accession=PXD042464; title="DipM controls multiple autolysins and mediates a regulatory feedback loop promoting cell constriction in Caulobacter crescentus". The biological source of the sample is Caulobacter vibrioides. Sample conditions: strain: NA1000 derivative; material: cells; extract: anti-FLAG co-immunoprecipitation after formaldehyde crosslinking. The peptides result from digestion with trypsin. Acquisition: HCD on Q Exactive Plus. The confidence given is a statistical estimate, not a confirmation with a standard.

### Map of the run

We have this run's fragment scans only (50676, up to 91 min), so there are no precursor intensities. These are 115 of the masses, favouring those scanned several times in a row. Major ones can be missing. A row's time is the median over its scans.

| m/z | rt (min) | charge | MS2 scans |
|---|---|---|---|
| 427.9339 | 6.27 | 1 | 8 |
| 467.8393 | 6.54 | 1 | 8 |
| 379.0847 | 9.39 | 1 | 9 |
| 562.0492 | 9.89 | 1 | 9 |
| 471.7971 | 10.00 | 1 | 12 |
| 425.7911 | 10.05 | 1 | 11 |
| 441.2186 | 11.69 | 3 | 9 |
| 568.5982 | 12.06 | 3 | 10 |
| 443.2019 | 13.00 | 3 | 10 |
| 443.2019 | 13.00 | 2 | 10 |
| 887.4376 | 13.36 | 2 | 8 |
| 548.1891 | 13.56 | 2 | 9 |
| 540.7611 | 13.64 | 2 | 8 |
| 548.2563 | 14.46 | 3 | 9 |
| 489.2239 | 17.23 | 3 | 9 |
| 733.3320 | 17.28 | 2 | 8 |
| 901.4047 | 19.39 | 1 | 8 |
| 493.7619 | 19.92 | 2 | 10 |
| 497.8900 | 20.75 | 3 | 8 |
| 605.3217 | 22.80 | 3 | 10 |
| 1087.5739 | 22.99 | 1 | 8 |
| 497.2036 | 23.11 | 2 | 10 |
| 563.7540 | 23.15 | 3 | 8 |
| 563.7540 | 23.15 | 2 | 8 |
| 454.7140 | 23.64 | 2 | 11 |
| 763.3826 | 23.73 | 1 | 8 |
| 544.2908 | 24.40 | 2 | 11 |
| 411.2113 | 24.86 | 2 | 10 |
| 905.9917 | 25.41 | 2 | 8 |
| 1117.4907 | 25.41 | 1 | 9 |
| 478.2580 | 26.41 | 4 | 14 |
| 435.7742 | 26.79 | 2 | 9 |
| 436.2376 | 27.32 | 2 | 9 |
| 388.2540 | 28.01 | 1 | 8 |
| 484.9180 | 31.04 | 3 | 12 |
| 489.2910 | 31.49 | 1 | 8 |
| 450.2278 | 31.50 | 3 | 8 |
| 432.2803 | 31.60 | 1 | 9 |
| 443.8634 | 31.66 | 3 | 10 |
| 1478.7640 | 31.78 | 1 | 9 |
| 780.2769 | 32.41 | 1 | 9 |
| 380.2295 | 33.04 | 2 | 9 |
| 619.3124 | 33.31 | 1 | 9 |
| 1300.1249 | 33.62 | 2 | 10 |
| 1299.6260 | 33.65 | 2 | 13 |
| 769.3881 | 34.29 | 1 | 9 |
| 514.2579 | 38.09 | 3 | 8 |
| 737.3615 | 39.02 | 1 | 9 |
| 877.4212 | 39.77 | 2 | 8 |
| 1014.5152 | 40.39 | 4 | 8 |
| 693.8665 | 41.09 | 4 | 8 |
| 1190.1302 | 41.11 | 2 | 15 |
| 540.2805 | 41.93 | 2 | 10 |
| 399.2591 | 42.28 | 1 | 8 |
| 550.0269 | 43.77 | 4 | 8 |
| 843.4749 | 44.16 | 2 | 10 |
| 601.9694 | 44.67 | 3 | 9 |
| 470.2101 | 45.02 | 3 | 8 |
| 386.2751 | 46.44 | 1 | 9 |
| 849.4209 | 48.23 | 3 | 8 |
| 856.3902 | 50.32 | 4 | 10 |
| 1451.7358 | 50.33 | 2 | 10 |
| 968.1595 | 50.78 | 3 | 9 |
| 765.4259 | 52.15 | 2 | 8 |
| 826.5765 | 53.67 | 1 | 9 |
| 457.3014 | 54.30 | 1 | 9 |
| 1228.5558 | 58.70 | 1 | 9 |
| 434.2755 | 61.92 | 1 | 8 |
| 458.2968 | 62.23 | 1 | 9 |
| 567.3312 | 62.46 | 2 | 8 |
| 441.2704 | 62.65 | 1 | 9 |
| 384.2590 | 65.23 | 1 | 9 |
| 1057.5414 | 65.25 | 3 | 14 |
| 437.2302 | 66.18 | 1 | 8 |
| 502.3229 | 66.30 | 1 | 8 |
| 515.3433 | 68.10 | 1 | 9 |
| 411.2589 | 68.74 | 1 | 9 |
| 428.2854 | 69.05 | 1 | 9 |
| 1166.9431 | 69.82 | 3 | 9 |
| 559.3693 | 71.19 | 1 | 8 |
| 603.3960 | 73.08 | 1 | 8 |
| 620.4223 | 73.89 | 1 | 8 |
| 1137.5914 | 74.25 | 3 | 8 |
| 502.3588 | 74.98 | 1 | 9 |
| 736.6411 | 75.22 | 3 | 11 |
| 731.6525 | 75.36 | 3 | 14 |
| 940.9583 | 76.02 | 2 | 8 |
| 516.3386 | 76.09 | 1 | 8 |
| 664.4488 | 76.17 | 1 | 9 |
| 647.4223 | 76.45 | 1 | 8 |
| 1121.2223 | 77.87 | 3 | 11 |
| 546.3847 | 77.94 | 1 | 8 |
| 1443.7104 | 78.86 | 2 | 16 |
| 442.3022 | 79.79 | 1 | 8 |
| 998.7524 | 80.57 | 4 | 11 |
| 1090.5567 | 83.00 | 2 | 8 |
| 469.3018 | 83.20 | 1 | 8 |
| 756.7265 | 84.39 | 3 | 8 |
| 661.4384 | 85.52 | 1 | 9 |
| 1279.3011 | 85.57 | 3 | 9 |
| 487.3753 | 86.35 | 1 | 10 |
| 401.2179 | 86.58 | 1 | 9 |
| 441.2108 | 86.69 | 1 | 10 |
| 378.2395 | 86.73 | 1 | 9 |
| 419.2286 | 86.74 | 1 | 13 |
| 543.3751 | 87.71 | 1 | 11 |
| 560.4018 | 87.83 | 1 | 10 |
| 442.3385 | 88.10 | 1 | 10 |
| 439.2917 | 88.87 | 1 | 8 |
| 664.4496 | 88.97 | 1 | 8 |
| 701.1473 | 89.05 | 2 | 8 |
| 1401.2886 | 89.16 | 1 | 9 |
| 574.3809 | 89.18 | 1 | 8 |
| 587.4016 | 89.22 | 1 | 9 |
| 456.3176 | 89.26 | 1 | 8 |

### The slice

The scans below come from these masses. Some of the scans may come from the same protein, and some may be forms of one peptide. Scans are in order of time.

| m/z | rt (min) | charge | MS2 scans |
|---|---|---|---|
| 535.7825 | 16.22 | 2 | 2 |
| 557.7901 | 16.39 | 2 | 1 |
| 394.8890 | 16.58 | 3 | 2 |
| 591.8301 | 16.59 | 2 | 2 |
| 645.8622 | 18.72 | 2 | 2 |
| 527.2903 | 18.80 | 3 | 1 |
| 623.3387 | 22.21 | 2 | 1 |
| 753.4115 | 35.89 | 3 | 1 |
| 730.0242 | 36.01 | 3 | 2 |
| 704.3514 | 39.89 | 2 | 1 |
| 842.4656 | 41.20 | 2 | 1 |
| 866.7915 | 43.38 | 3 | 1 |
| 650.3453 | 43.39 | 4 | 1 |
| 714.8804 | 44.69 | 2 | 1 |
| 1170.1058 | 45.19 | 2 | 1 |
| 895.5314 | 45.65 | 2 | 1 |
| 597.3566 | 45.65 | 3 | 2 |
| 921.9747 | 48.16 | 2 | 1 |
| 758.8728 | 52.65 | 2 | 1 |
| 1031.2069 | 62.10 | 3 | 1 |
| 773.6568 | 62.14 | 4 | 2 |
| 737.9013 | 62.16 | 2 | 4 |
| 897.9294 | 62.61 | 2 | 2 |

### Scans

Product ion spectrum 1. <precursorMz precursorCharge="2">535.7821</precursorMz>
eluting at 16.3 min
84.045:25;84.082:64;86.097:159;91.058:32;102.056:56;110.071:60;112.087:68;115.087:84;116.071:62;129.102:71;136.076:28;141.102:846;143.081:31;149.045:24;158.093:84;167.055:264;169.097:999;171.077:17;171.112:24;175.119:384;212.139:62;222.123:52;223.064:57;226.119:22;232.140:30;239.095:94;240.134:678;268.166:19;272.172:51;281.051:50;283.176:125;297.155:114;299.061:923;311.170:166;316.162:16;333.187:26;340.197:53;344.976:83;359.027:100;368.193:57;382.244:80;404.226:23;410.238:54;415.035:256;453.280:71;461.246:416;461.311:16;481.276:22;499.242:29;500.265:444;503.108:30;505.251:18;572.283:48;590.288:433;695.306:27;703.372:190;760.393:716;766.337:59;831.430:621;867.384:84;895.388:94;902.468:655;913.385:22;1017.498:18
Labelled peaks:
y1+ +R 175.12
y2+ +G 232.14
y3+ +T 333.19
y4+ +A 404.23
y5+ +G 461.25
y6+ +E 590.29
y7+ +L 703.37
y8+ +G 760.39
y9+ +A 831.43
y10+ +A 902.47
y11++ +P 500.27
b2+ +AP 169.10
b3+ +A 240.13
b4+ +A 311.17
b5+ +G 368.19
b6+ +L 481.28
y1-NH3+ 158.09
y3-NH3+ 316.16
y6-H2O+ 572.28
b3-H2O+ 222.12
a2+ 141.10
a3+ 212.14
a4+ 283.18
a5+ 340.20
a6+ 453.28
internal AA-CO 115.09
internal AA 143.08
internal GL 171.11
internal PAAG 297.16
internal PAAGL 410.24
imm. E-H2O 84.05
imm. L/I 86.10
imm. E 102.06
imm. R-NH3 112.09
Call: APAAGLEGATGR (confidence 99%)

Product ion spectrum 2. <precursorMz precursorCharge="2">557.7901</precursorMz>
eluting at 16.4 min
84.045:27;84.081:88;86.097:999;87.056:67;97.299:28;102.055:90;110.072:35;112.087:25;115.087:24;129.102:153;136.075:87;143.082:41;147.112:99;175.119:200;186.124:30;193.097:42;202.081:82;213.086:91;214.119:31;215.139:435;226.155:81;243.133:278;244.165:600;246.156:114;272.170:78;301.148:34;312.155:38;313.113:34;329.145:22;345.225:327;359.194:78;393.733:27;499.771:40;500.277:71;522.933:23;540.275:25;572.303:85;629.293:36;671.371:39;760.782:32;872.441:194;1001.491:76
Labelled peaks:
y1+ +K 147.11
y2+ +P 244.17
y3+ +D 359.19
y5+ +NV 572.30
y6+ +V 671.37
y8+ +SN 872.44
y9+ +E 1001.49
b2+ +IE 243.13
y1-H2O+ 129.10
y2-H2O+ 226.16
b3-H2O+ 312.16
a2+ 215.14
internal NV-CO 186.12
internal SN 202.08
internal DP 213.09
internal NV 214.12
internal SNV 301.15
internal NVD 329.15
imm. E-H2O 84.05
imm. K-NH3 84.08
imm. L/I 86.10
imm. N 87.06
imm. E 102.06
Call: IESNVNVDPK (confidence 99%)

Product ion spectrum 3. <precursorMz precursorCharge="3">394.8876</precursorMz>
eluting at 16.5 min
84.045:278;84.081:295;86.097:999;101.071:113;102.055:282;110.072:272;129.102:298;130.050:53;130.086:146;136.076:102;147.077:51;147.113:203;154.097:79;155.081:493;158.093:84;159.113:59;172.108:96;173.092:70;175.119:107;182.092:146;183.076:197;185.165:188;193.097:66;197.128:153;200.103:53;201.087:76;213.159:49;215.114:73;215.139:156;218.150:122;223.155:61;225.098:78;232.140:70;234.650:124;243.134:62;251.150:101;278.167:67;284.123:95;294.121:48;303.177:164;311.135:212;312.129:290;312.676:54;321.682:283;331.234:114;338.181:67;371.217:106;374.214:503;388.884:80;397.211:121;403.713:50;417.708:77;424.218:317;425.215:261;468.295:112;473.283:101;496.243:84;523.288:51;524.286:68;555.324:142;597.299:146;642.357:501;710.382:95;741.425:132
Labelled peaks:
y1+ +K 147.11
y2+ +A 218.15
y3+ +I 331.23
y4+ +H 468.30
y4++ 234.65
y5+ +S 555.32
y5++ 278.17
y6+ +S 642.36
y6++ 321.68
y7+ +V 741.43
y7++ 371.22
b2+ +QA 200.10
y1-H2O+ 129.10
y1-NH3+ 130.09
y6-H2O++ 312.68
b2-H2O+ 182.09
b2-NH3+ 183.08
b3-H2O+ 311.14
b4-H2O+ 424.22
b5-H2O+ 523.29
b8-H2O++ 417.71
a1+ 101.07
a2+ 172.11
precursor-H2O+++ 388.88
internal AE-CO 173.09
internal LV-CO 185.17
internal AE 201.09
internal LV 213.16
internal EL-CO 215.14
internal HI-CO 223.16
internal SH 225.10
internal EL 243.13
internal HI 251.15
internal SSH-H2O 294.12
internal SSH 312.13
internal SHI 338.18
internal SSHI 425.22
imm. E-H2O 84.05
imm. K-NH3 84.08
imm. L/I 86.10
imm. E 102.06
imm. H 110.07
Call: QAELVSSHIAK (confidence 99%)
Further peaks fit a co-eluting peptide: NAKPADLVAAGR, charge 3, m/z 394.89; its peaks: y1+ 175.12, y2+ 232.14, y3+ 303.18, y4+ 374.21, y5+ 473.28, b6+ 597.30, b7+ 710.38

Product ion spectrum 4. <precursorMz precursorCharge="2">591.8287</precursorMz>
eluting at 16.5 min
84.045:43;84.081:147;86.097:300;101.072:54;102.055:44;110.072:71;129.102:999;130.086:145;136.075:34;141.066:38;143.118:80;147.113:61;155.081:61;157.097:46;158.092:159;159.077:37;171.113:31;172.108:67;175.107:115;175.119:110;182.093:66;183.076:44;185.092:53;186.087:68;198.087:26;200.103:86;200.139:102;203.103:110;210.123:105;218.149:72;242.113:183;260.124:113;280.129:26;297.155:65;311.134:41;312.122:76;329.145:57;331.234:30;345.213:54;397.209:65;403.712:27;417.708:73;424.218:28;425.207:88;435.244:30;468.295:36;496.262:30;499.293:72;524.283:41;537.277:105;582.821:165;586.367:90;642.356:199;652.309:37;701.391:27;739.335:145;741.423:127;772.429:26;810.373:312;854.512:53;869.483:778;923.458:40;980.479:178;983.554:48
The same neutral mass as scan 3, at another charge and at about the same time. Recurring here: scan 3's b2+, y1+, y2+, y3+, y4+, y6+ and y7+.
Labelled peaks:
y1+ +K 147.11
y2+ +A 218.15
y3+ +I 331.23
y4+ +H 468.30
y6+ +SS 642.36
y7+ +V 741.42
y8+ +L 854.51
y9+ +E 983.55
b2+ +QA 200.10
b3+ +E 329.15
y1-H2O+ 129.10
y1-NH3+ 130.09
y2-H2O+ 200.14
b2-H2O+ 182.09
b2-NH3+ 183.08
b3-H2O+ 311.13
b3-NH3+ 312.12
b4-H2O+ 424.22
b4-NH3+ 425.21
b8-H2O++ 417.71
a1+ 101.07
a2+ 172.11
precursor-H2O++ 582.82
imm. E-H2O 84.05
imm. K-NH3 84.08
imm. L/I 86.10
imm. E 102.06
imm. H 110.07
Call: QAELVSSHIAK (confidence 99%)
Further peaks fit a co-eluting peptide: TTGIASDAQYR, charge 2, m/z 591.79; its peaks: y1+ 175.12, b2+ 203.10, b3+ 260.12, y4+ 537.28, y5+ 652.31, y6+ 739.34, y7+ 810.37, y8+ 923.46, y9+ 980.48

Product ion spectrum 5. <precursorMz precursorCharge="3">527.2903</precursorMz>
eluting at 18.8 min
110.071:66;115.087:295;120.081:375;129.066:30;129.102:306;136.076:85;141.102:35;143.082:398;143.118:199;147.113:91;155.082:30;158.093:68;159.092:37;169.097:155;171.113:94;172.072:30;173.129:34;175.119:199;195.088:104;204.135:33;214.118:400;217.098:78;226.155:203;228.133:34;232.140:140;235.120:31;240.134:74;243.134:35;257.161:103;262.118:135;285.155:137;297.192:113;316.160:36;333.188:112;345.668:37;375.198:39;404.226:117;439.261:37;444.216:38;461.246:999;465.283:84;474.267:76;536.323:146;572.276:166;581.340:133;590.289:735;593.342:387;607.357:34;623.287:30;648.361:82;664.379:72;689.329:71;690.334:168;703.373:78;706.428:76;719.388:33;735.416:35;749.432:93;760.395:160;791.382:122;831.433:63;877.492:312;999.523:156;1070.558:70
Against scan 1, this peptide measures about 509.30 Da heavier. Recurring here: that scan's y2+, y3+, y4+, y5+, y6+, y7+, y8+ and y9+. Moved by the same mass: scan 1's b3+ to 749.43 (b9+ here), b5+ to 877.49 (b11+ here).
Labelled peaks:
y1+ +R 175.12
y2+ +G 232.14
y3+ +T 333.19
y4+ +A 404.23
y5+ +G 461.25
y6+ +E 590.29
y7+ +L 703.37
y8+ +G 760.40
y9+ +A 831.43
y11+ +PA 999.52
y12+ +A 1070.56
y14++ +PK 648.36
y16++ +AA 719.39
b2+ +AA 143.08
b3+ +A 214.12
b4+ +A 285.16
b7+ +PKA 581.34
b9+ +PA 749.43
b11+ +AG 877.49
y1-NH3+ 158.09
y3-NH3+ 316.16
y5-NH3+ 444.22
y6-H2O+ 572.28
a2+ 115.09
a4+ 257.16
internal AG 129.07
internal AP-CO 141.10
internal GL-CO 143.12
internal AP 169.10
internal GL 171.11
internal PK 226.16
internal AAP 240.13
internal LE 243.13
internal APK 297.19
internal PKAPA 465.28
Call: AAAAPKAPAAGLEGATGR (confidence 99%)

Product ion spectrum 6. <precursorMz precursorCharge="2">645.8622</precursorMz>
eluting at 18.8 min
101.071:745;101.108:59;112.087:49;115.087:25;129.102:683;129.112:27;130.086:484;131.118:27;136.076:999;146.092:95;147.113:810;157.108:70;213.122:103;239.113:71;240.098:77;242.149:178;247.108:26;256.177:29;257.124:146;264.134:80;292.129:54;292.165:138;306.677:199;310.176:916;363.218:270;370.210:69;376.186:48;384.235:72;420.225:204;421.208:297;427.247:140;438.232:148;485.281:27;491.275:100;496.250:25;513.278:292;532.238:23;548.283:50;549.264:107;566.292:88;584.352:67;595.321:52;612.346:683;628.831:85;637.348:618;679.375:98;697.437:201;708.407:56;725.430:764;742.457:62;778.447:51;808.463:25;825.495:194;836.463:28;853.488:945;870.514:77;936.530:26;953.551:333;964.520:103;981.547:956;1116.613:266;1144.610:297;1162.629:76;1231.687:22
Labelled peaks:
y1+ +K 147.11
y2+ +Y 310.18
y3+ +Q 438.23
y4+ +Q 566.29
y5+ +L 679.38
y6+ +V 778.45
b2+ +RV 256.18
b3+ +Q 384.24
b4+ +E 513.28
b5+ +V 612.35
b5++ 306.68
b6+ +L 725.43
b6++ 363.22
b7+ +Q 853.49
b7++ 427.25
b8+ +Q 981.55
b8++ 491.28
b9+ +Y 1144.61
y1-H2O+ 129.10
y1-NH3+ 130.09
y2-H2O+ 292.17
y3-H2O+ 420.23
y3-NH3+ 421.21
y4-H2O+ 548.28
y4-NH3+ 549.26
y9-H2O+ 1116.61
b4-NH3+ 496.25
b5-NH3+ 595.32
b6-NH3+ 708.41
b7-NH3+ 836.46
b8-NH3+ 964.52
a1+ 129.11
a4+ 485.28
a5+ 584.35
a6+ 697.44
a7+ 825.50
a8+ 953.55
precursor-NH3++ 637.35
internal LQ 242.15
internal QQ 257.12
internal QY-CO 264.13
internal QY 292.13
internal LQQ 370.21
imm. Q 101.07
imm. K 101.11
imm. R-NH3 112.09
imm. Y 136.08
Call: RVQEVLQQYK (confidence 99%)

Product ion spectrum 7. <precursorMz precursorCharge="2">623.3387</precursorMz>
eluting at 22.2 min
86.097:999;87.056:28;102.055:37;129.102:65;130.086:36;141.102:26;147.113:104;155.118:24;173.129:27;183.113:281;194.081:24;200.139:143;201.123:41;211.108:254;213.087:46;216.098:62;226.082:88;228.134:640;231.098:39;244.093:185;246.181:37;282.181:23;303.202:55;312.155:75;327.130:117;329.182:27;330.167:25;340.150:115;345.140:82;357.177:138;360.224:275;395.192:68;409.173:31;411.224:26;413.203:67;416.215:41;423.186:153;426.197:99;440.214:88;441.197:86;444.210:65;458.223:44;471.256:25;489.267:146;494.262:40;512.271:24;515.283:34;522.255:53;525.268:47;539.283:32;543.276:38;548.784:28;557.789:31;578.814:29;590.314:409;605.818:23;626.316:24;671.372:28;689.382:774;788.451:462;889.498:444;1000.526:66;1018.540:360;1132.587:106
Labelled peaks:
y1+ +K 147.11
y2+ +V 246.18
y3+ +G 303.20
y4+ +G 360.22
y5+ +E 489.27
y6+ +T 590.31
y7+ +V 689.38
y8+ +V 788.45
y9+ +T 889.50
y10+ +E 1018.54
y11+ +N 1132.59
b2+ +LN 228.13
b3+ +E 357.18
b4+ +T 458.22
y1-H2O+ 129.10
y1-NH3+ 130.09
y5-H2O+ 471.26
y7-H2O+ 671.37
y10-H2O+ 1000.53
y11-H2O++ 557.79
b2-NH3+ 211.11
b3-NH3+ 340.15
b4-H2O+ 440.21
b4-NH3+ 441.20
b5-H2O+ 539.28
a2+ 200.14
a3+ 329.18
internal TV-CO 173.13
internal TV-H2O 183.11
internal TV 201.12
internal ET-H2O 213.09
internal NE-CO 216.10
internal NE-H2O 226.08
internal ET 231.10
internal NE 244.09
internal ETV-H2O 312.16
internal NET-H2O 327.13
internal ETV 330.17
internal NET 345.14
internal NETV 444.21
imm. L/I 86.10
imm. N 87.06
imm. E 102.06
Call: LNETVVTEGGVK (confidence 99%)

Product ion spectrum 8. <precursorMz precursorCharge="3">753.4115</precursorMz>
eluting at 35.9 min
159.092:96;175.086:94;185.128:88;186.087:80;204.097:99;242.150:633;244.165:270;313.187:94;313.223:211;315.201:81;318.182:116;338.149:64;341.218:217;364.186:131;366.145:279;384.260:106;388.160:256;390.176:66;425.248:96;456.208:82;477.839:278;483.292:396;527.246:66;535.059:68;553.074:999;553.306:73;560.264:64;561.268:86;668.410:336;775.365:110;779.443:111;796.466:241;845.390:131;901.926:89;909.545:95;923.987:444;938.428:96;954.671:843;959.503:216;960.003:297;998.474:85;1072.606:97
Labelled peaks:
y2+ +PK 244.17
y3+ +A 315.20
y5+ +PA 483.29
y7+ +GK 668.41
y8+ +Q 796.47
y9+ +I 909.55
y10+ +Y 1072.61
y17++ 923.99
y18++ +A 959.50
b3+ +AGL 242.15
b4+ +V 341.22
y8-NH3+ 779.44
a4+ 313.22
internal PDDK 456.21
y18++ isotope 960.00
Call: AGLVAPDDKTFAYIQGKPAAPK (confidence 90%)

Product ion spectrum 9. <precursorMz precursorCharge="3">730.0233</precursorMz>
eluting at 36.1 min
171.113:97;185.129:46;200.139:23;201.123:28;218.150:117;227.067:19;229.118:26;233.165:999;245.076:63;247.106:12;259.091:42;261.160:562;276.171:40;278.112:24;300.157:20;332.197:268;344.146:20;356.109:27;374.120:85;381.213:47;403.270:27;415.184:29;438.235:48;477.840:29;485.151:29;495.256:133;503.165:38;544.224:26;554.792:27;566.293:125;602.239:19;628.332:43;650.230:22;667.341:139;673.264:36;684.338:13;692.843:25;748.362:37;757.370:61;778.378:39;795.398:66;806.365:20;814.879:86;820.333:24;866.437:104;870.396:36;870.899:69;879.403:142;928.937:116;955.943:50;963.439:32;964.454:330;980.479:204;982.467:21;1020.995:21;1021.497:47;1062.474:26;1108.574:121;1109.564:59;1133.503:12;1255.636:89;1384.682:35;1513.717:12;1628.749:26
Labelled peaks:
y2+ +AK 218.15
y3+ +Y 381.21
y4+ +G 438.24
y5+ +G 495.26
y6+ +A 566.29
y7+ +T 667.34
y8+ +Q 795.40
y9+ +A 866.44
y10+ +N 980.48
y11+ +K 1108.57
y11++ 554.79
y12+ +F 1255.64
y12++ 628.33
y13+ +E 1384.68
y13++ 692.84
y14+ +E 1513.72
y14++ 757.37
y15+ +D 1628.75
y15++ 814.88
y16++ +E 879.40
y17++ +V 928.94
y18++ +A 964.45
y19++ +L 1021.00
b2+ +FL 261.16
b3+ +A 332.20
y2-H2O+ 200.14
y2-NH3+ 201.12
y8-NH3+ 778.38
y13-NH3++ 684.34
y14-H2O++ 748.36
y15-NH3++ 806.37
y16-H2O++ 870.40
y18-NH3++ 955.94
b9-H2O+ 1062.47
a2+ 233.17
internal AV 171.11
internal LA 185.13
internal ED-H2O 227.07
internal VE 229.12
internal ED 245.08
internal EE 259.09
internal FK 276.17
internal GGY 278.11
internal AVE 300.16
internal VED 344.15
internal EDE-H2O 356.11
internal EDE 374.12
internal AVED 415.18
internal EDEE 503.17
y16-H2O++ isotope 870.90
y19++ isotope 1021.50
Call: FLAVEDEEFKNAQTAGGYAK (confidence 99%)

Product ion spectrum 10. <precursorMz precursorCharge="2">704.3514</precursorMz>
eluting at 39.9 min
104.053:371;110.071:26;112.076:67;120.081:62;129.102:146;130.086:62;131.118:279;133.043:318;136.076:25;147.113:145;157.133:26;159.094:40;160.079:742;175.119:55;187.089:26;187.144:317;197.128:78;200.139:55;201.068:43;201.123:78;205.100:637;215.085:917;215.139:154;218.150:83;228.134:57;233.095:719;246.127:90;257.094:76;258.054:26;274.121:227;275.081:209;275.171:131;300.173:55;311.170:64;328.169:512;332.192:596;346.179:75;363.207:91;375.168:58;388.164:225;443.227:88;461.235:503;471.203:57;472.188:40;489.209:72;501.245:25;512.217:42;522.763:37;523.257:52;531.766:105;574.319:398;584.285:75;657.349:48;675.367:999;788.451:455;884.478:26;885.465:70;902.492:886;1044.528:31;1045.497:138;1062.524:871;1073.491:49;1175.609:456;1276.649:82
Labelled peaks:
y1+ +K 147.11
y2+ +A 218.15
y3+ +G 275.17
y4+ +G 332.19
y5+ +E 461.24
y6+ +I 574.32
y7+ +T 675.37
y8+ +L 788.45
y9+ +N 902.49
y10+ +C[Carbamidomethyl] 1062.52
y10++ 531.77
y11+ +L 1175.61
y12+ +T 1276.65
b2+ +MT 233.10
b3+ +L 346.18
y1-H2O+ 129.10
y1-NH3+ 130.09
y2-H2O+ 200.14
y2-NH3+ 201.12
y5-H2O+ 443.23
y7-H2O+ 657.35
y9-H2O+ 884.48
y9-NH3+ 885.47
y10-NH3+ 1045.50
y10-H2O++ 522.76
y10-NH3++ 523.26
b2-H2O+ 215.09
b3-H2O+ 328.17
a2+ 205.10
internal TL-CO 187.14
internal TL-H2O 197.13
internal TL 215.14
internal NL 228.13
internal LC[Carbamidomethyl]-CO 246.13
internal LC[Carbamidomethyl] 274.12
internal C[Carbamidomethyl]N 275.08
internal TLC[Carbamidomethyl] 375.17
internal LC[Carbamidomethyl]N 388.16
internal TLC[Carbamidomethyl]N 489.21
internal LC[Carbamidomethyl]NL 501.25
imm. M 104.05
imm. C(cam) 133.04
Call: MTLC[Carbamidomethyl]NLTIEGGAK (confidence 99%)

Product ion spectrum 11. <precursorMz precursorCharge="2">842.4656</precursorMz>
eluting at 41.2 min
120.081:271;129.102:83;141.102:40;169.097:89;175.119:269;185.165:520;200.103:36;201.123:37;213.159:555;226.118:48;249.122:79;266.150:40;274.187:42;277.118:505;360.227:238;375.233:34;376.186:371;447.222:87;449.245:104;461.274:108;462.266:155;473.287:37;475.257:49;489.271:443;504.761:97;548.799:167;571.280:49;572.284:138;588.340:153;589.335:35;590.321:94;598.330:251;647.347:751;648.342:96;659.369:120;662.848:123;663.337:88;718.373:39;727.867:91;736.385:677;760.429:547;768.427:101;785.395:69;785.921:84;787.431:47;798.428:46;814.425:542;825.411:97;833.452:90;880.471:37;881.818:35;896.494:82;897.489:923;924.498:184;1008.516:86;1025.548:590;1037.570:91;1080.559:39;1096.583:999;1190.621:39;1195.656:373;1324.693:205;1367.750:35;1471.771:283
Labelled peaks:
y1+ +R 175.12
y2+ +V 274.19
y3+ +T 375.23
y4+ +S 462.27
y5+ +Q 590.32
y6+ +G 647.35
y7+ +L 760.43
y8+ +H 897.49
y8++ 449.25
y9+ +Q 1025.55
y10+ +A 1096.58
y10++ 548.80
y11+ +V 1195.66
y11++ 598.33
y12+ +E 1324.69
y12++ 662.85
y13+ +F 1471.77
y13++ 736.39
y14++ +V 785.92
b2+ +LV 213.16
b3+ +F 360.23
b4+ +E 489.27
b5+ +V 588.34
b6+ +A 659.37
b7+ +Q 787.43
b8+ +H 924.50
b9+ +L 1037.57
y8-NH3+ 880.47
y9-NH3+ 1008.52
y9-NH3++ 504.76
y13-NH3++ 727.87
a2+ 185.17
a4+ 461.27
a8+ 896.49
precursor-H2O++ 833.45
internal AQ 200.10
internal TV 201.12
internal FE-CO 249.12
internal FE 277.12
internal VFE 376.19
internal FEVA 447.22
internal VFEV 475.26
imm. F 120.08
Call: LVFEVAQHLGQSTVR (confidence 99%)

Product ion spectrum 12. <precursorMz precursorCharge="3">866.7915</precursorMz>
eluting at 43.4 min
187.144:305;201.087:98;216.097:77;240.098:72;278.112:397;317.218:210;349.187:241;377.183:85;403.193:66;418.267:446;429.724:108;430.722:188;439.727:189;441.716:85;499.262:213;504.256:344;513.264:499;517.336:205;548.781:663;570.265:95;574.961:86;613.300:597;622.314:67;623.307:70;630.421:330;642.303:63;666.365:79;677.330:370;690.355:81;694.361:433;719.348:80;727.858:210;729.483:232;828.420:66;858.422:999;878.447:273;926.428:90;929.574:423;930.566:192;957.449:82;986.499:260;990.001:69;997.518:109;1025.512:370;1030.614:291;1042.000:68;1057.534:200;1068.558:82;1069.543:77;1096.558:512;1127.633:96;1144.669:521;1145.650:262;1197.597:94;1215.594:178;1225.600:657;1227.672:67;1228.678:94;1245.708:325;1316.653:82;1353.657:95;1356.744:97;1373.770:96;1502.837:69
Labelled peaks:
y3+ +GIK 317.22
y4+ +T 418.27
y5+ +V 517.34
y6+ +L 630.42
y7+ +V 729.48
y9+ +AE 929.57
y10+ +T 1030.61
y11+ +N 1144.67
y12+ +T 1245.71
y13+ +Q 1373.77
b6+ 694.36
b8+ +PS 878.45
b8++ 439.73
b9+ +F 1025.51
b9++ 513.26
b10+ +A 1096.56
b10++ 548.78
b11+ +E 1225.60
b11++ 613.30
b12+ +Q 1353.66
b12++ 677.33
b13++ +T 727.86
y11-NH3+ 1127.63
y12-NH3+ 1228.68
y13-NH3+ 1356.74
b8-H2O++ 430.72
b9-H2O++ 504.26
b13-NH3++ 719.35
b17-H2O++ 926.43
a2+ 187.14
a6+ 666.37
a9+ 997.52
a10+ 1068.56
a11+ 1197.60
internal AE 201.09
internal TN 216.10
Call: TIHRDAPSFAEQTNTAEVLVTGIK (confidence 99%)

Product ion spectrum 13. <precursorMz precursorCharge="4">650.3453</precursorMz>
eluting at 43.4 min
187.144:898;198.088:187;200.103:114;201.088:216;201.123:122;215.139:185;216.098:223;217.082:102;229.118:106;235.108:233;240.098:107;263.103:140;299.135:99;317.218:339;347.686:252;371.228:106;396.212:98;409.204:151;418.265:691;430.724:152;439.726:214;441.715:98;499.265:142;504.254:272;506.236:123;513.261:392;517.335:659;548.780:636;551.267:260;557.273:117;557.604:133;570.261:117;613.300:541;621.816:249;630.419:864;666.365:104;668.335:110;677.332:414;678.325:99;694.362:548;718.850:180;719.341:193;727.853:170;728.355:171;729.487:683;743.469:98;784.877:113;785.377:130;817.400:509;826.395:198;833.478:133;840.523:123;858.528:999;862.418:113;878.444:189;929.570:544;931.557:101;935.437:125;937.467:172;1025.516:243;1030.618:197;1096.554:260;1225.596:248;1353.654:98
The same neutral mass as scan 12, in a different charge state and at about the same time. Shared peaks include that scan's b13++, y3+, y4+, y5+, y6+, y7+, y9+ and y10+.
Labelled peaks:
y3+ +GIK 317.22
y4+ +T 418.27
y5+ +V 517.34
y6+ +L 630.42
y7+ +V 729.49
y8+ +E 858.53
y9+ +A 929.57
y10+ +T 1030.62
b2+ +TI 215.14
b6+ 694.36
b6++ 347.69
b7++ +P 396.21
b8+ +S 878.44
b8++ 439.73
b9+ +F 1025.52
b9++ 513.26
b10+ +A 1096.55
b10++ 548.78
b11+ +E 1225.60
b11++ 613.30
b11+++ 409.20
b12+ +Q 1353.65
b12++ 677.33
b13++ +T 727.85
b14++ +N 784.88
b15+++ +T 557.27
b17++ +AE 935.44
y4-NH3++ 201.12
y8-H2O+ 840.52
b8-H2O++ 430.72
b9-H2O++ 504.25
b13-H2O++ 718.85
b13-NH3++ 719.34
b15-H2O++ 826.40
a2+ 187.14
a6+ 666.37
internal TN-H2O 198.09
internal AE 201.09
internal TN 216.10
internal EV 229.12
internal SF 235.11
internal LVTG 371.23
b15+++ isotope 557.60
b13++ isotope 728.36
b14++ isotope 785.38
Call: TIHRDAPSFAEQTNTAEVLVTGIK (confidence 99%)

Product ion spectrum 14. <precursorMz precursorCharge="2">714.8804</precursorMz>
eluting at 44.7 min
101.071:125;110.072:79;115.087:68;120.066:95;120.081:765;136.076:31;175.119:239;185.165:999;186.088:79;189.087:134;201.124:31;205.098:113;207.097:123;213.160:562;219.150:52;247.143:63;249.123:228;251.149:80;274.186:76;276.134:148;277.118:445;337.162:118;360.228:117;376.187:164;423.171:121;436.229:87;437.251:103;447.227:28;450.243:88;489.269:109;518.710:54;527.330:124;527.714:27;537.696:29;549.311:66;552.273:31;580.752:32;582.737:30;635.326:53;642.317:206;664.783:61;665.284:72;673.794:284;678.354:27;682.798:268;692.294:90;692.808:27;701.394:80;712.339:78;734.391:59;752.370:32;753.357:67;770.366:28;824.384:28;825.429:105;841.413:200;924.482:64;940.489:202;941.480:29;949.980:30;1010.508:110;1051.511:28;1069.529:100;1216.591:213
Compared with scan 11, this peptide measures about 255.17 Da lighter. Recurring here: scan 11's b2+, b3+, b4+ and b8+. Shifted by that mass: that scan's y3+ to 120.07 (y1+ here), y4+ to 207.10 (y2+ here), y8+ to 642.32 (y6+ here), y9+ to 770.37 (y7+ here), y10+ to 841.41 (y8+ here).
Labelled peaks:
y1+ +T 120.07
y2+ +S 207.10
y6+ 642.32
y7+ +Q 770.37
y8+ +A 841.41
y9+ +V 940.49
y10+ +E 1069.53
y11+ +F 1216.59
b2+ +LV 213.16
b3+ +F 360.23
b4+ +E 489.27
b8+ 924.48
y2-H2O+ 189.09
y7-H2O+ 752.37
y7-NH3+ 753.36
y8-NH3+ 824.38
y10-H2O+ 1051.51
a2+ 185.17
internal GQ 186.09
internal VF-CO 219.15
internal VF 247.14
internal FE-CO 249.12
internal HL 251.15
internal FE 277.12
internal AQH 337.16
internal VFE 376.19
internal VAQH 436.23
internal AQHL 450.24
imm. Q 101.07
imm. H 110.07
imm. F 120.08
Call: LVFEVAQHLGQST (confidence 99%)

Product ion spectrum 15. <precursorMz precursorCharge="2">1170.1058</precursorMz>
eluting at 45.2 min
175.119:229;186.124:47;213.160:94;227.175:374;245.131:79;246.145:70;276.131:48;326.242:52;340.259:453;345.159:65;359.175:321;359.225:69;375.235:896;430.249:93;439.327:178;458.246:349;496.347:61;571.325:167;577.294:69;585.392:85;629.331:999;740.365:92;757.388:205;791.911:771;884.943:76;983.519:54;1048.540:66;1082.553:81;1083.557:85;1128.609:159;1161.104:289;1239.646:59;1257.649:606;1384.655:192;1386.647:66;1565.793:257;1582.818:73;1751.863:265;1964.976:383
Labelled peaks:
y1+ +R 175.12
y3+ +IS 375.24
y5+ +SD 577.29
y10+ 1128.61
y11+ +E 1257.65
y11++ 629.33
y14+ +PID 1582.82
y14++ 791.91
y16++ +GE 884.94
b2+ +IM 245.13
b3+ +N 359.18
b4+ +V 458.25
b5+ +I 571.33
b7+ +GE 757.39
b10+ +PID 1082.55
b18+ 1964.98
y9-NH3+ 983.52
y11-H2O+ 1239.65
y14-NH3+ 1565.79
y16-NH3+ 1751.86
b7-NH3+ 740.37
a4+ 430.25
precursor-H2O++ 1161.10
internal VI 213.16
internal MNV 345.16
b10+ isotope 1083.56
Call: IMNVIGEPIDEQGPIRSDISR (confidence 99%)

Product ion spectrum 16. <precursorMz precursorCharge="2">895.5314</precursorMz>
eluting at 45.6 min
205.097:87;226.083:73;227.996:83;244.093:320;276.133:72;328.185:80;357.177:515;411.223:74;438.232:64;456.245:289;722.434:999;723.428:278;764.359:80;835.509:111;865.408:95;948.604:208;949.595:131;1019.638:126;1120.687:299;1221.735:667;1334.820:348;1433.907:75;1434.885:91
Labelled peaks:
y7+ 722.43
y8+ +I 835.51
y9+ +L 948.60
y10+ +A 1019.64
y11+ +T 1120.69
y12+ +T 1221.74
y13+ +I 1334.82
b2+ +QD 244.09
b3+ +I 357.18
b4+ +V 456.25
b2-H2O+ 226.08
b4-H2O+ 438.23
internal DIV 328.19
Call: QDIVITTALIPGRPAPK (confidence 99%)

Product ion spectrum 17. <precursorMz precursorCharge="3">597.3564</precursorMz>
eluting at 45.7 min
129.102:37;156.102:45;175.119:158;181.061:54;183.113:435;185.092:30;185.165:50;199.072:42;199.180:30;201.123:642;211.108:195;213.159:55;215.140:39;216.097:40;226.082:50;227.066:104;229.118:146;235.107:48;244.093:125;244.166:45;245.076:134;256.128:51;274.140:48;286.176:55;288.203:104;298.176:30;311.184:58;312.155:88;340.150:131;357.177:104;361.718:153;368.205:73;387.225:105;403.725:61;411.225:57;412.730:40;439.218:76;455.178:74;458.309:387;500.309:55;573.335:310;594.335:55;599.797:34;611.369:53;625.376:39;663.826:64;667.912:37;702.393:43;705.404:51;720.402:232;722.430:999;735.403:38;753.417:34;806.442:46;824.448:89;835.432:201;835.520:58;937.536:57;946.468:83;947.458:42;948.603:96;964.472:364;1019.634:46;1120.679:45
The same neutral mass as scan 16, in a different charge state and at about the same time. Shared peaks include scan 16's b2+, b3+, y7+, y8+, y9+, y10+ and y11+.
Labelled peaks:
y2+ +PK 244.17
y6+ 625.38
y7+ +P 722.43
y7++ 361.72
y8+ +I 835.52
y9+ +L 948.60
y10+ +A 1019.63
y11+ +T 1120.68
y12++ +T 611.37
y13++ +I 667.91
b2+ +QD 244.09
b3+ +I 357.18
y1-H2O+ 129.10
y3-NH3+ 298.18
y7-NH3+ 705.40
b2-H2O+ 226.08
b2-NH3+ 227.07
b3-NH3+ 340.15
b4-NH3+ 439.22
b7-H2O+ 753.42
b8-H2O+ 824.45
b9-H2O+ 937.54
a2+ 216.10
internal TTA-H2O 256.13
internal TTA 274.14
internal TAL 286.18
internal PGR 311.18
internal ITTA 387.23
Call: QDIVITTALIPGRPAPK (confidence 99%)

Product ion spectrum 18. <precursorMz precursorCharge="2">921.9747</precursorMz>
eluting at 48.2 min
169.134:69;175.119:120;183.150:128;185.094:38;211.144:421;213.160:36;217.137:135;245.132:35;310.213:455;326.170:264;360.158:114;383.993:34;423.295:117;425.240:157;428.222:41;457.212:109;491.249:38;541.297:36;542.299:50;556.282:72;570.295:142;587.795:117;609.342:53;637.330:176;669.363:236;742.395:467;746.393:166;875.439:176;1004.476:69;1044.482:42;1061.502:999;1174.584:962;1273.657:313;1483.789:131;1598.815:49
Labelled peaks:
y1+ +R 175.12
y6+ 746.39
y7+ +E 875.44
y8+ +E 1004.48
y9+ +G 1061.50
y10+ +I 1174.58
y10++ 587.80
y11+ +V 1273.66
y11++ 637.33
y13+ +PL 1483.79
y13++ 742.40
y14+ +D 1598.82
b2+ +IM 245.13
b3+ +D 360.16
b4+ +P 457.21
b5+ +L 570.30
b6+ +V 669.36
y9-NH3+ 1044.48
a2+ 217.14
a5+ 542.30
internal PL-CO 183.15
internal PL 211.14
internal LV 213.16
internal PLV 310.21
internal DPL 326.17
internal PLVI 423.30
internal DPLV 425.24
Call: IMDPLVIGEEHYTVAR (confidence 99%)

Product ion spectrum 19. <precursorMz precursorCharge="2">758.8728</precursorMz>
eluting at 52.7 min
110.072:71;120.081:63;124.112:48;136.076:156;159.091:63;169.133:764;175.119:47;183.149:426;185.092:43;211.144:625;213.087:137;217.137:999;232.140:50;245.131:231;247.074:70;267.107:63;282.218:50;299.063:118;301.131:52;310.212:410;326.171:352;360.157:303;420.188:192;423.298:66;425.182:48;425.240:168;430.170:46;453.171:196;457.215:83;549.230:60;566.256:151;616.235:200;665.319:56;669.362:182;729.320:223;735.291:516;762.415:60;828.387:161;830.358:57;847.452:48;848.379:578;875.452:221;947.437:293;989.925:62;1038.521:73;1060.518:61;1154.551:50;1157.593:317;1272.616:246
Compared with scan 18, this peptide measures about 326.20 Da lighter. The peaks in common include scan 18's b2+, b3+, b4+ and b6+. Shifted by that mass: scan 18's y6+ to 420.19 (y3+ here), y7+ to 549.23 (y4+ here), y9+ to 735.29 (y6+ here), y10+ to 848.38 (y7+ here), y11+ to 947.44 (y8+ here).
Labelled peaks:
y3+ +HYT 420.19
y4+ +E 549.23
y6+ +GE 735.29
y7+ +I 848.38
y8+ +V 947.44
y9+ +L 1060.52
y10+ +P 1157.59
y11+ +D 1272.62
b2+ +IM 245.13
b3+ +D 360.16
b4+ +P 457.22
b6+ +LV 669.36
y7-H2O+ 830.36
a2+ 217.14
internal PL-CO 183.15
internal DP-CO 185.09
internal PL 211.14
internal DP 213.09
internal MD 247.07
internal EH 267.11
internal HY 301.13
internal PLV 310.21
internal DPL 326.17
internal PLVI 423.30
internal DPLV 425.24
internal EHY 430.17
internal GEEH 453.17
imm. H 110.07
imm. Y 136.08
Call: IMDPLVIGEEHYT (confidence 99%)

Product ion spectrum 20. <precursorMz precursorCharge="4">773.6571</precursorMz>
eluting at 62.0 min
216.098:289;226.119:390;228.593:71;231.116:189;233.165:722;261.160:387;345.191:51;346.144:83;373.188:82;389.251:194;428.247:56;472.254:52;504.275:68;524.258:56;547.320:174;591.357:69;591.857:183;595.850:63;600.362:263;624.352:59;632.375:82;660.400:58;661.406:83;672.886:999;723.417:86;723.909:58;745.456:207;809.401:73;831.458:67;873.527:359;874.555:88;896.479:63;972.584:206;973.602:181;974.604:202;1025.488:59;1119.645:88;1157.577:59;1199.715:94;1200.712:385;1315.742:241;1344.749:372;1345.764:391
Labelled peaks:
y3+ +TIR 389.25
y4+ +D 504.28
y5+ +K 632.38
y6+ +L 745.46
y7+ +Q 873.53
y8+ +V 972.58
y9+ +F 1119.65
y10++ +A 595.85
y11++ +G 624.35
y12+ +P 1344.75
y12++ 672.89
y13++ +T 723.42
b2+ +FL 261.16
a2+ 233.17
internal SQ 216.10
internal QP 226.12
internal QPF 373.19
internal PGAFV 472.25
Call: FLSQPFHVAEQFTNTPGAFVQLKDTIR (confidence 90%)
Further peaks fit a co-eluting peptide: MVDPQTVLLTGLTR, charge 2, m/z 772.43; its peaks: b2+ 231.12, b3+ 346.14, y5+ 547.32, y6+ 660.40, y9+ 973.60

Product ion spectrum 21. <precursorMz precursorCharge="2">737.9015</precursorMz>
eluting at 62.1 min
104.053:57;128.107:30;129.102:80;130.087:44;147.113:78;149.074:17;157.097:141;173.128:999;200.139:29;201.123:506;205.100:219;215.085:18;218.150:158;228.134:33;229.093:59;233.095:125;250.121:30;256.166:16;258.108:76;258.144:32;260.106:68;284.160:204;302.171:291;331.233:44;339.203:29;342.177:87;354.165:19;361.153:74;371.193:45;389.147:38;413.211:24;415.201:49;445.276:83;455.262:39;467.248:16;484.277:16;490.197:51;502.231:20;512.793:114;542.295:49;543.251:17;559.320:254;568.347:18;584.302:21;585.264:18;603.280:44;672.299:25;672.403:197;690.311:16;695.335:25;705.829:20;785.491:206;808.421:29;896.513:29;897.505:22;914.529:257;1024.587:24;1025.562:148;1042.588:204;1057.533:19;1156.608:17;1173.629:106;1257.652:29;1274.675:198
Labelled peaks:
y1+ +K 147.11
y2+ +A 218.15
y3+ +I 331.23
y4+ +N 445.28
y5+ +N 559.32
y6+ +I 672.40
y7+ +L 785.49
y8+ +E 914.53
y9+ +Q 1042.59
y10+ +M 1173.63
y11+ +T 1274.68
b2+ +TV 201.12
b3+ +T 302.17
b6+ +MQE 690.31
b11+ 1257.65
y1-H2O+ 129.10
y1-NH3+ 130.09
y2-H2O+ 200.14
y5-NH3+ 542.30
y8-H2O+ 896.51
y8-NH3+ 897.51
y9-NH3+ 1025.56
y9-H2O++ 512.79
y10-NH3+ 1156.61
b3-H2O+ 284.16
b4-H2O+ 415.20
b6-H2O+ 672.30
a2+ 173.13
internal TM-CO 205.10
internal TM-H2O 215.09
internal IN 228.13
internal NN 229.09
internal TM 233.10
internal QE 258.11
internal MQ 260.11
internal INN 342.18
internal TMQ 361.15
internal QEL 371.19
internal MQE 389.15
internal NNIA 413.21
internal LINN 455.26
internal QELI 484.28
internal TMQE 490.20
internal MQEL 502.23
imm. M 104.05
Call: TVTMQELINNIAK (confidence 99%)

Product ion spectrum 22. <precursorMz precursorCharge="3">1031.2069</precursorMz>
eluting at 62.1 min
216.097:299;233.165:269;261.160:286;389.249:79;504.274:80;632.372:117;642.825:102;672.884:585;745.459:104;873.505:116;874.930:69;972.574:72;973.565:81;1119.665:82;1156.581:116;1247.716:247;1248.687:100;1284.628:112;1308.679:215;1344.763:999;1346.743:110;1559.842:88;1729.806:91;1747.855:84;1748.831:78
Same neutral mass as scan 20, in a different charge state and at about the same time. The peaks in common include that scan's y3+, y4+, y5+, y6+, y8+, y9+, y12+ and y12++.
Labelled peaks:
y3+ +TIR 389.25
y4+ +D 504.27
y5+ +K 632.37
y6+ +L 745.46
y7+ +Q 873.51
y8+ +V 972.57
y9+ +F 1119.67
y11+ +GA 1247.72
y12+ +P 1344.76
y12++ 672.88
y14+ +NT 1559.84
y23++ 1308.68
b2+ +FL 261.16
b10+ 1156.58
b11+ +Q 1284.63
b11++ 642.83
b15+ 1747.86
b15-H2O+ 1729.81
a2+ 233.17
internal SQ 216.10
Call: FLSQPFHVAEQFTNTPGAFVQLKDTIR (confidence 99%)

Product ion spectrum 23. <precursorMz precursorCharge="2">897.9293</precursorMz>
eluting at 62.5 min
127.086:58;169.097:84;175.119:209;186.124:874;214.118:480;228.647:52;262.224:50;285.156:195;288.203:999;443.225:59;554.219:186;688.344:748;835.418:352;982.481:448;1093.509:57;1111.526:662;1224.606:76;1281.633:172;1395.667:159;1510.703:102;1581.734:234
Labelled peaks:
y1+ +R 175.12
y2+ +I 288.20
y6+ 688.34
y7+ +F 835.42
y8+ +F 982.48
y9+ +E 1111.53
y10+ +I 1224.61
y11+ +G 1281.63
y12+ +N 1395.67
y13+ +D 1510.70
y14+ +A 1581.73
b2+ +NV 214.12
b3+ +A 285.16
y4-NH3+ 443.23
y9-H2O+ 1093.51
b6-NH3+ 554.22
a2+ 186.12
Call: NVADNGIEFFPMGDIR (confidence 99%)

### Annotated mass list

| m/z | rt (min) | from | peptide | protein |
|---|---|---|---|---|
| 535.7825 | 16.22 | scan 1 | APAAGLEGATGR | atpD |
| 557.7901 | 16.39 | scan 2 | IESNVNVDPK | atpD |
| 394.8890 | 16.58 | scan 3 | QAELVSSHIAK | NAD(P) transhydrogenase subunit alpha part 1 (A0A0H3CC88) |
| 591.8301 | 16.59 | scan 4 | QAELVSSHIAK | NAD(P) transhydrogenase subunit alpha part 1 (A0A0H3CC88) |
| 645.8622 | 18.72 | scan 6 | RVQEVLQQYK | atpD |
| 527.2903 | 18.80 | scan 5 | AAAAPKAPAAGLEGATGR | atpD |
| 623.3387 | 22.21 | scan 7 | LNETVVTEGGVK | NAD(P) transhydrogenase subunit alpha part 1 (A0A0H3CC88) |
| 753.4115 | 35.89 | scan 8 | AGLVAPDDKTFAYIQGKPAAPK | leuC |
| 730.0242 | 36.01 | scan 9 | FLAVEDEEFKNAQTAGGYAK | NAD(P) transhydrogenase subunit alpha part 1 (A0A0H3CC88) |
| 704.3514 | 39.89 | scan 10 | MTLC[Carbamidomethyl]NLTIEGGAK | leuC |
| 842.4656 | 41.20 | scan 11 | LVFEVAQHLGQSTVR | atpD |
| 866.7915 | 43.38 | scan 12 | TIHRDAPSFAEQTNTAEVLVTGIK | atpD |
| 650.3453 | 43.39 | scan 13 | TIHRDAPSFAEQTNTAEVLVTGIK | atpD |
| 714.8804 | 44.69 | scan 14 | LVFEVAQHLGQST | atpD |
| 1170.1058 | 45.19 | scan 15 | IMNVIGEPIDEQGPIRSDISR | atpD |
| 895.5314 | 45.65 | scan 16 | QDIVITTALIPGRPAPK | NAD(P) transhydrogenase subunit alpha part 1 (A0A0H3CC88) |
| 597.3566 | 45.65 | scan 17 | QDIVITTALIPGRPAPK | NAD(P) transhydrogenase subunit alpha part 1 (A0A0H3CC88) |
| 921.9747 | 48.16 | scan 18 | IMDPLVIGEEHYTVAR | atpD |
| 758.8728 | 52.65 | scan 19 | IMDPLVIGEEHYT | atpD |
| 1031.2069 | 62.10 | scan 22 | FLSQPFHVAEQFTNTPGAFVQLKDTIR | atpD |
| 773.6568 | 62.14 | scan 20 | FLSQPFHVAEQFTNTPGAFVQLKDTIR | atpD |
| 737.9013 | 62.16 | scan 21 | TVTMQELINNIAK | atpD |
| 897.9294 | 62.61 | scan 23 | NVADNGIEFFPMGDIR | leuC |

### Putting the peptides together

- Scans 1, 2, 5, 6, 11, 12, 13, 14, 15, 18, 19, 20, 21 and 22: 12 peptides of ATP synthase subunit beta (atpD, Q9A2V9). These scans cover residues 49-66, 101-115, 150-194, 219-231, 257-266, 419-444 and 475-501 of its 539 residues.
- Scans 3, 4, 7, 9, 16 and 17: 4 peptides of NAD(P) transhydrogenase subunit alpha part 1 (CCNA_03414, A0A0H3CC88). These scans cover residues 216-235, 245-272 and 304-315 of its 380 residues.
- Scans 8, 10 and 23: 3 peptides of 3-isopropylmalate dehydratase large subunit (leuC, B8GY66). These scans cover residues 92-107 and 220-254 of its 479 residues.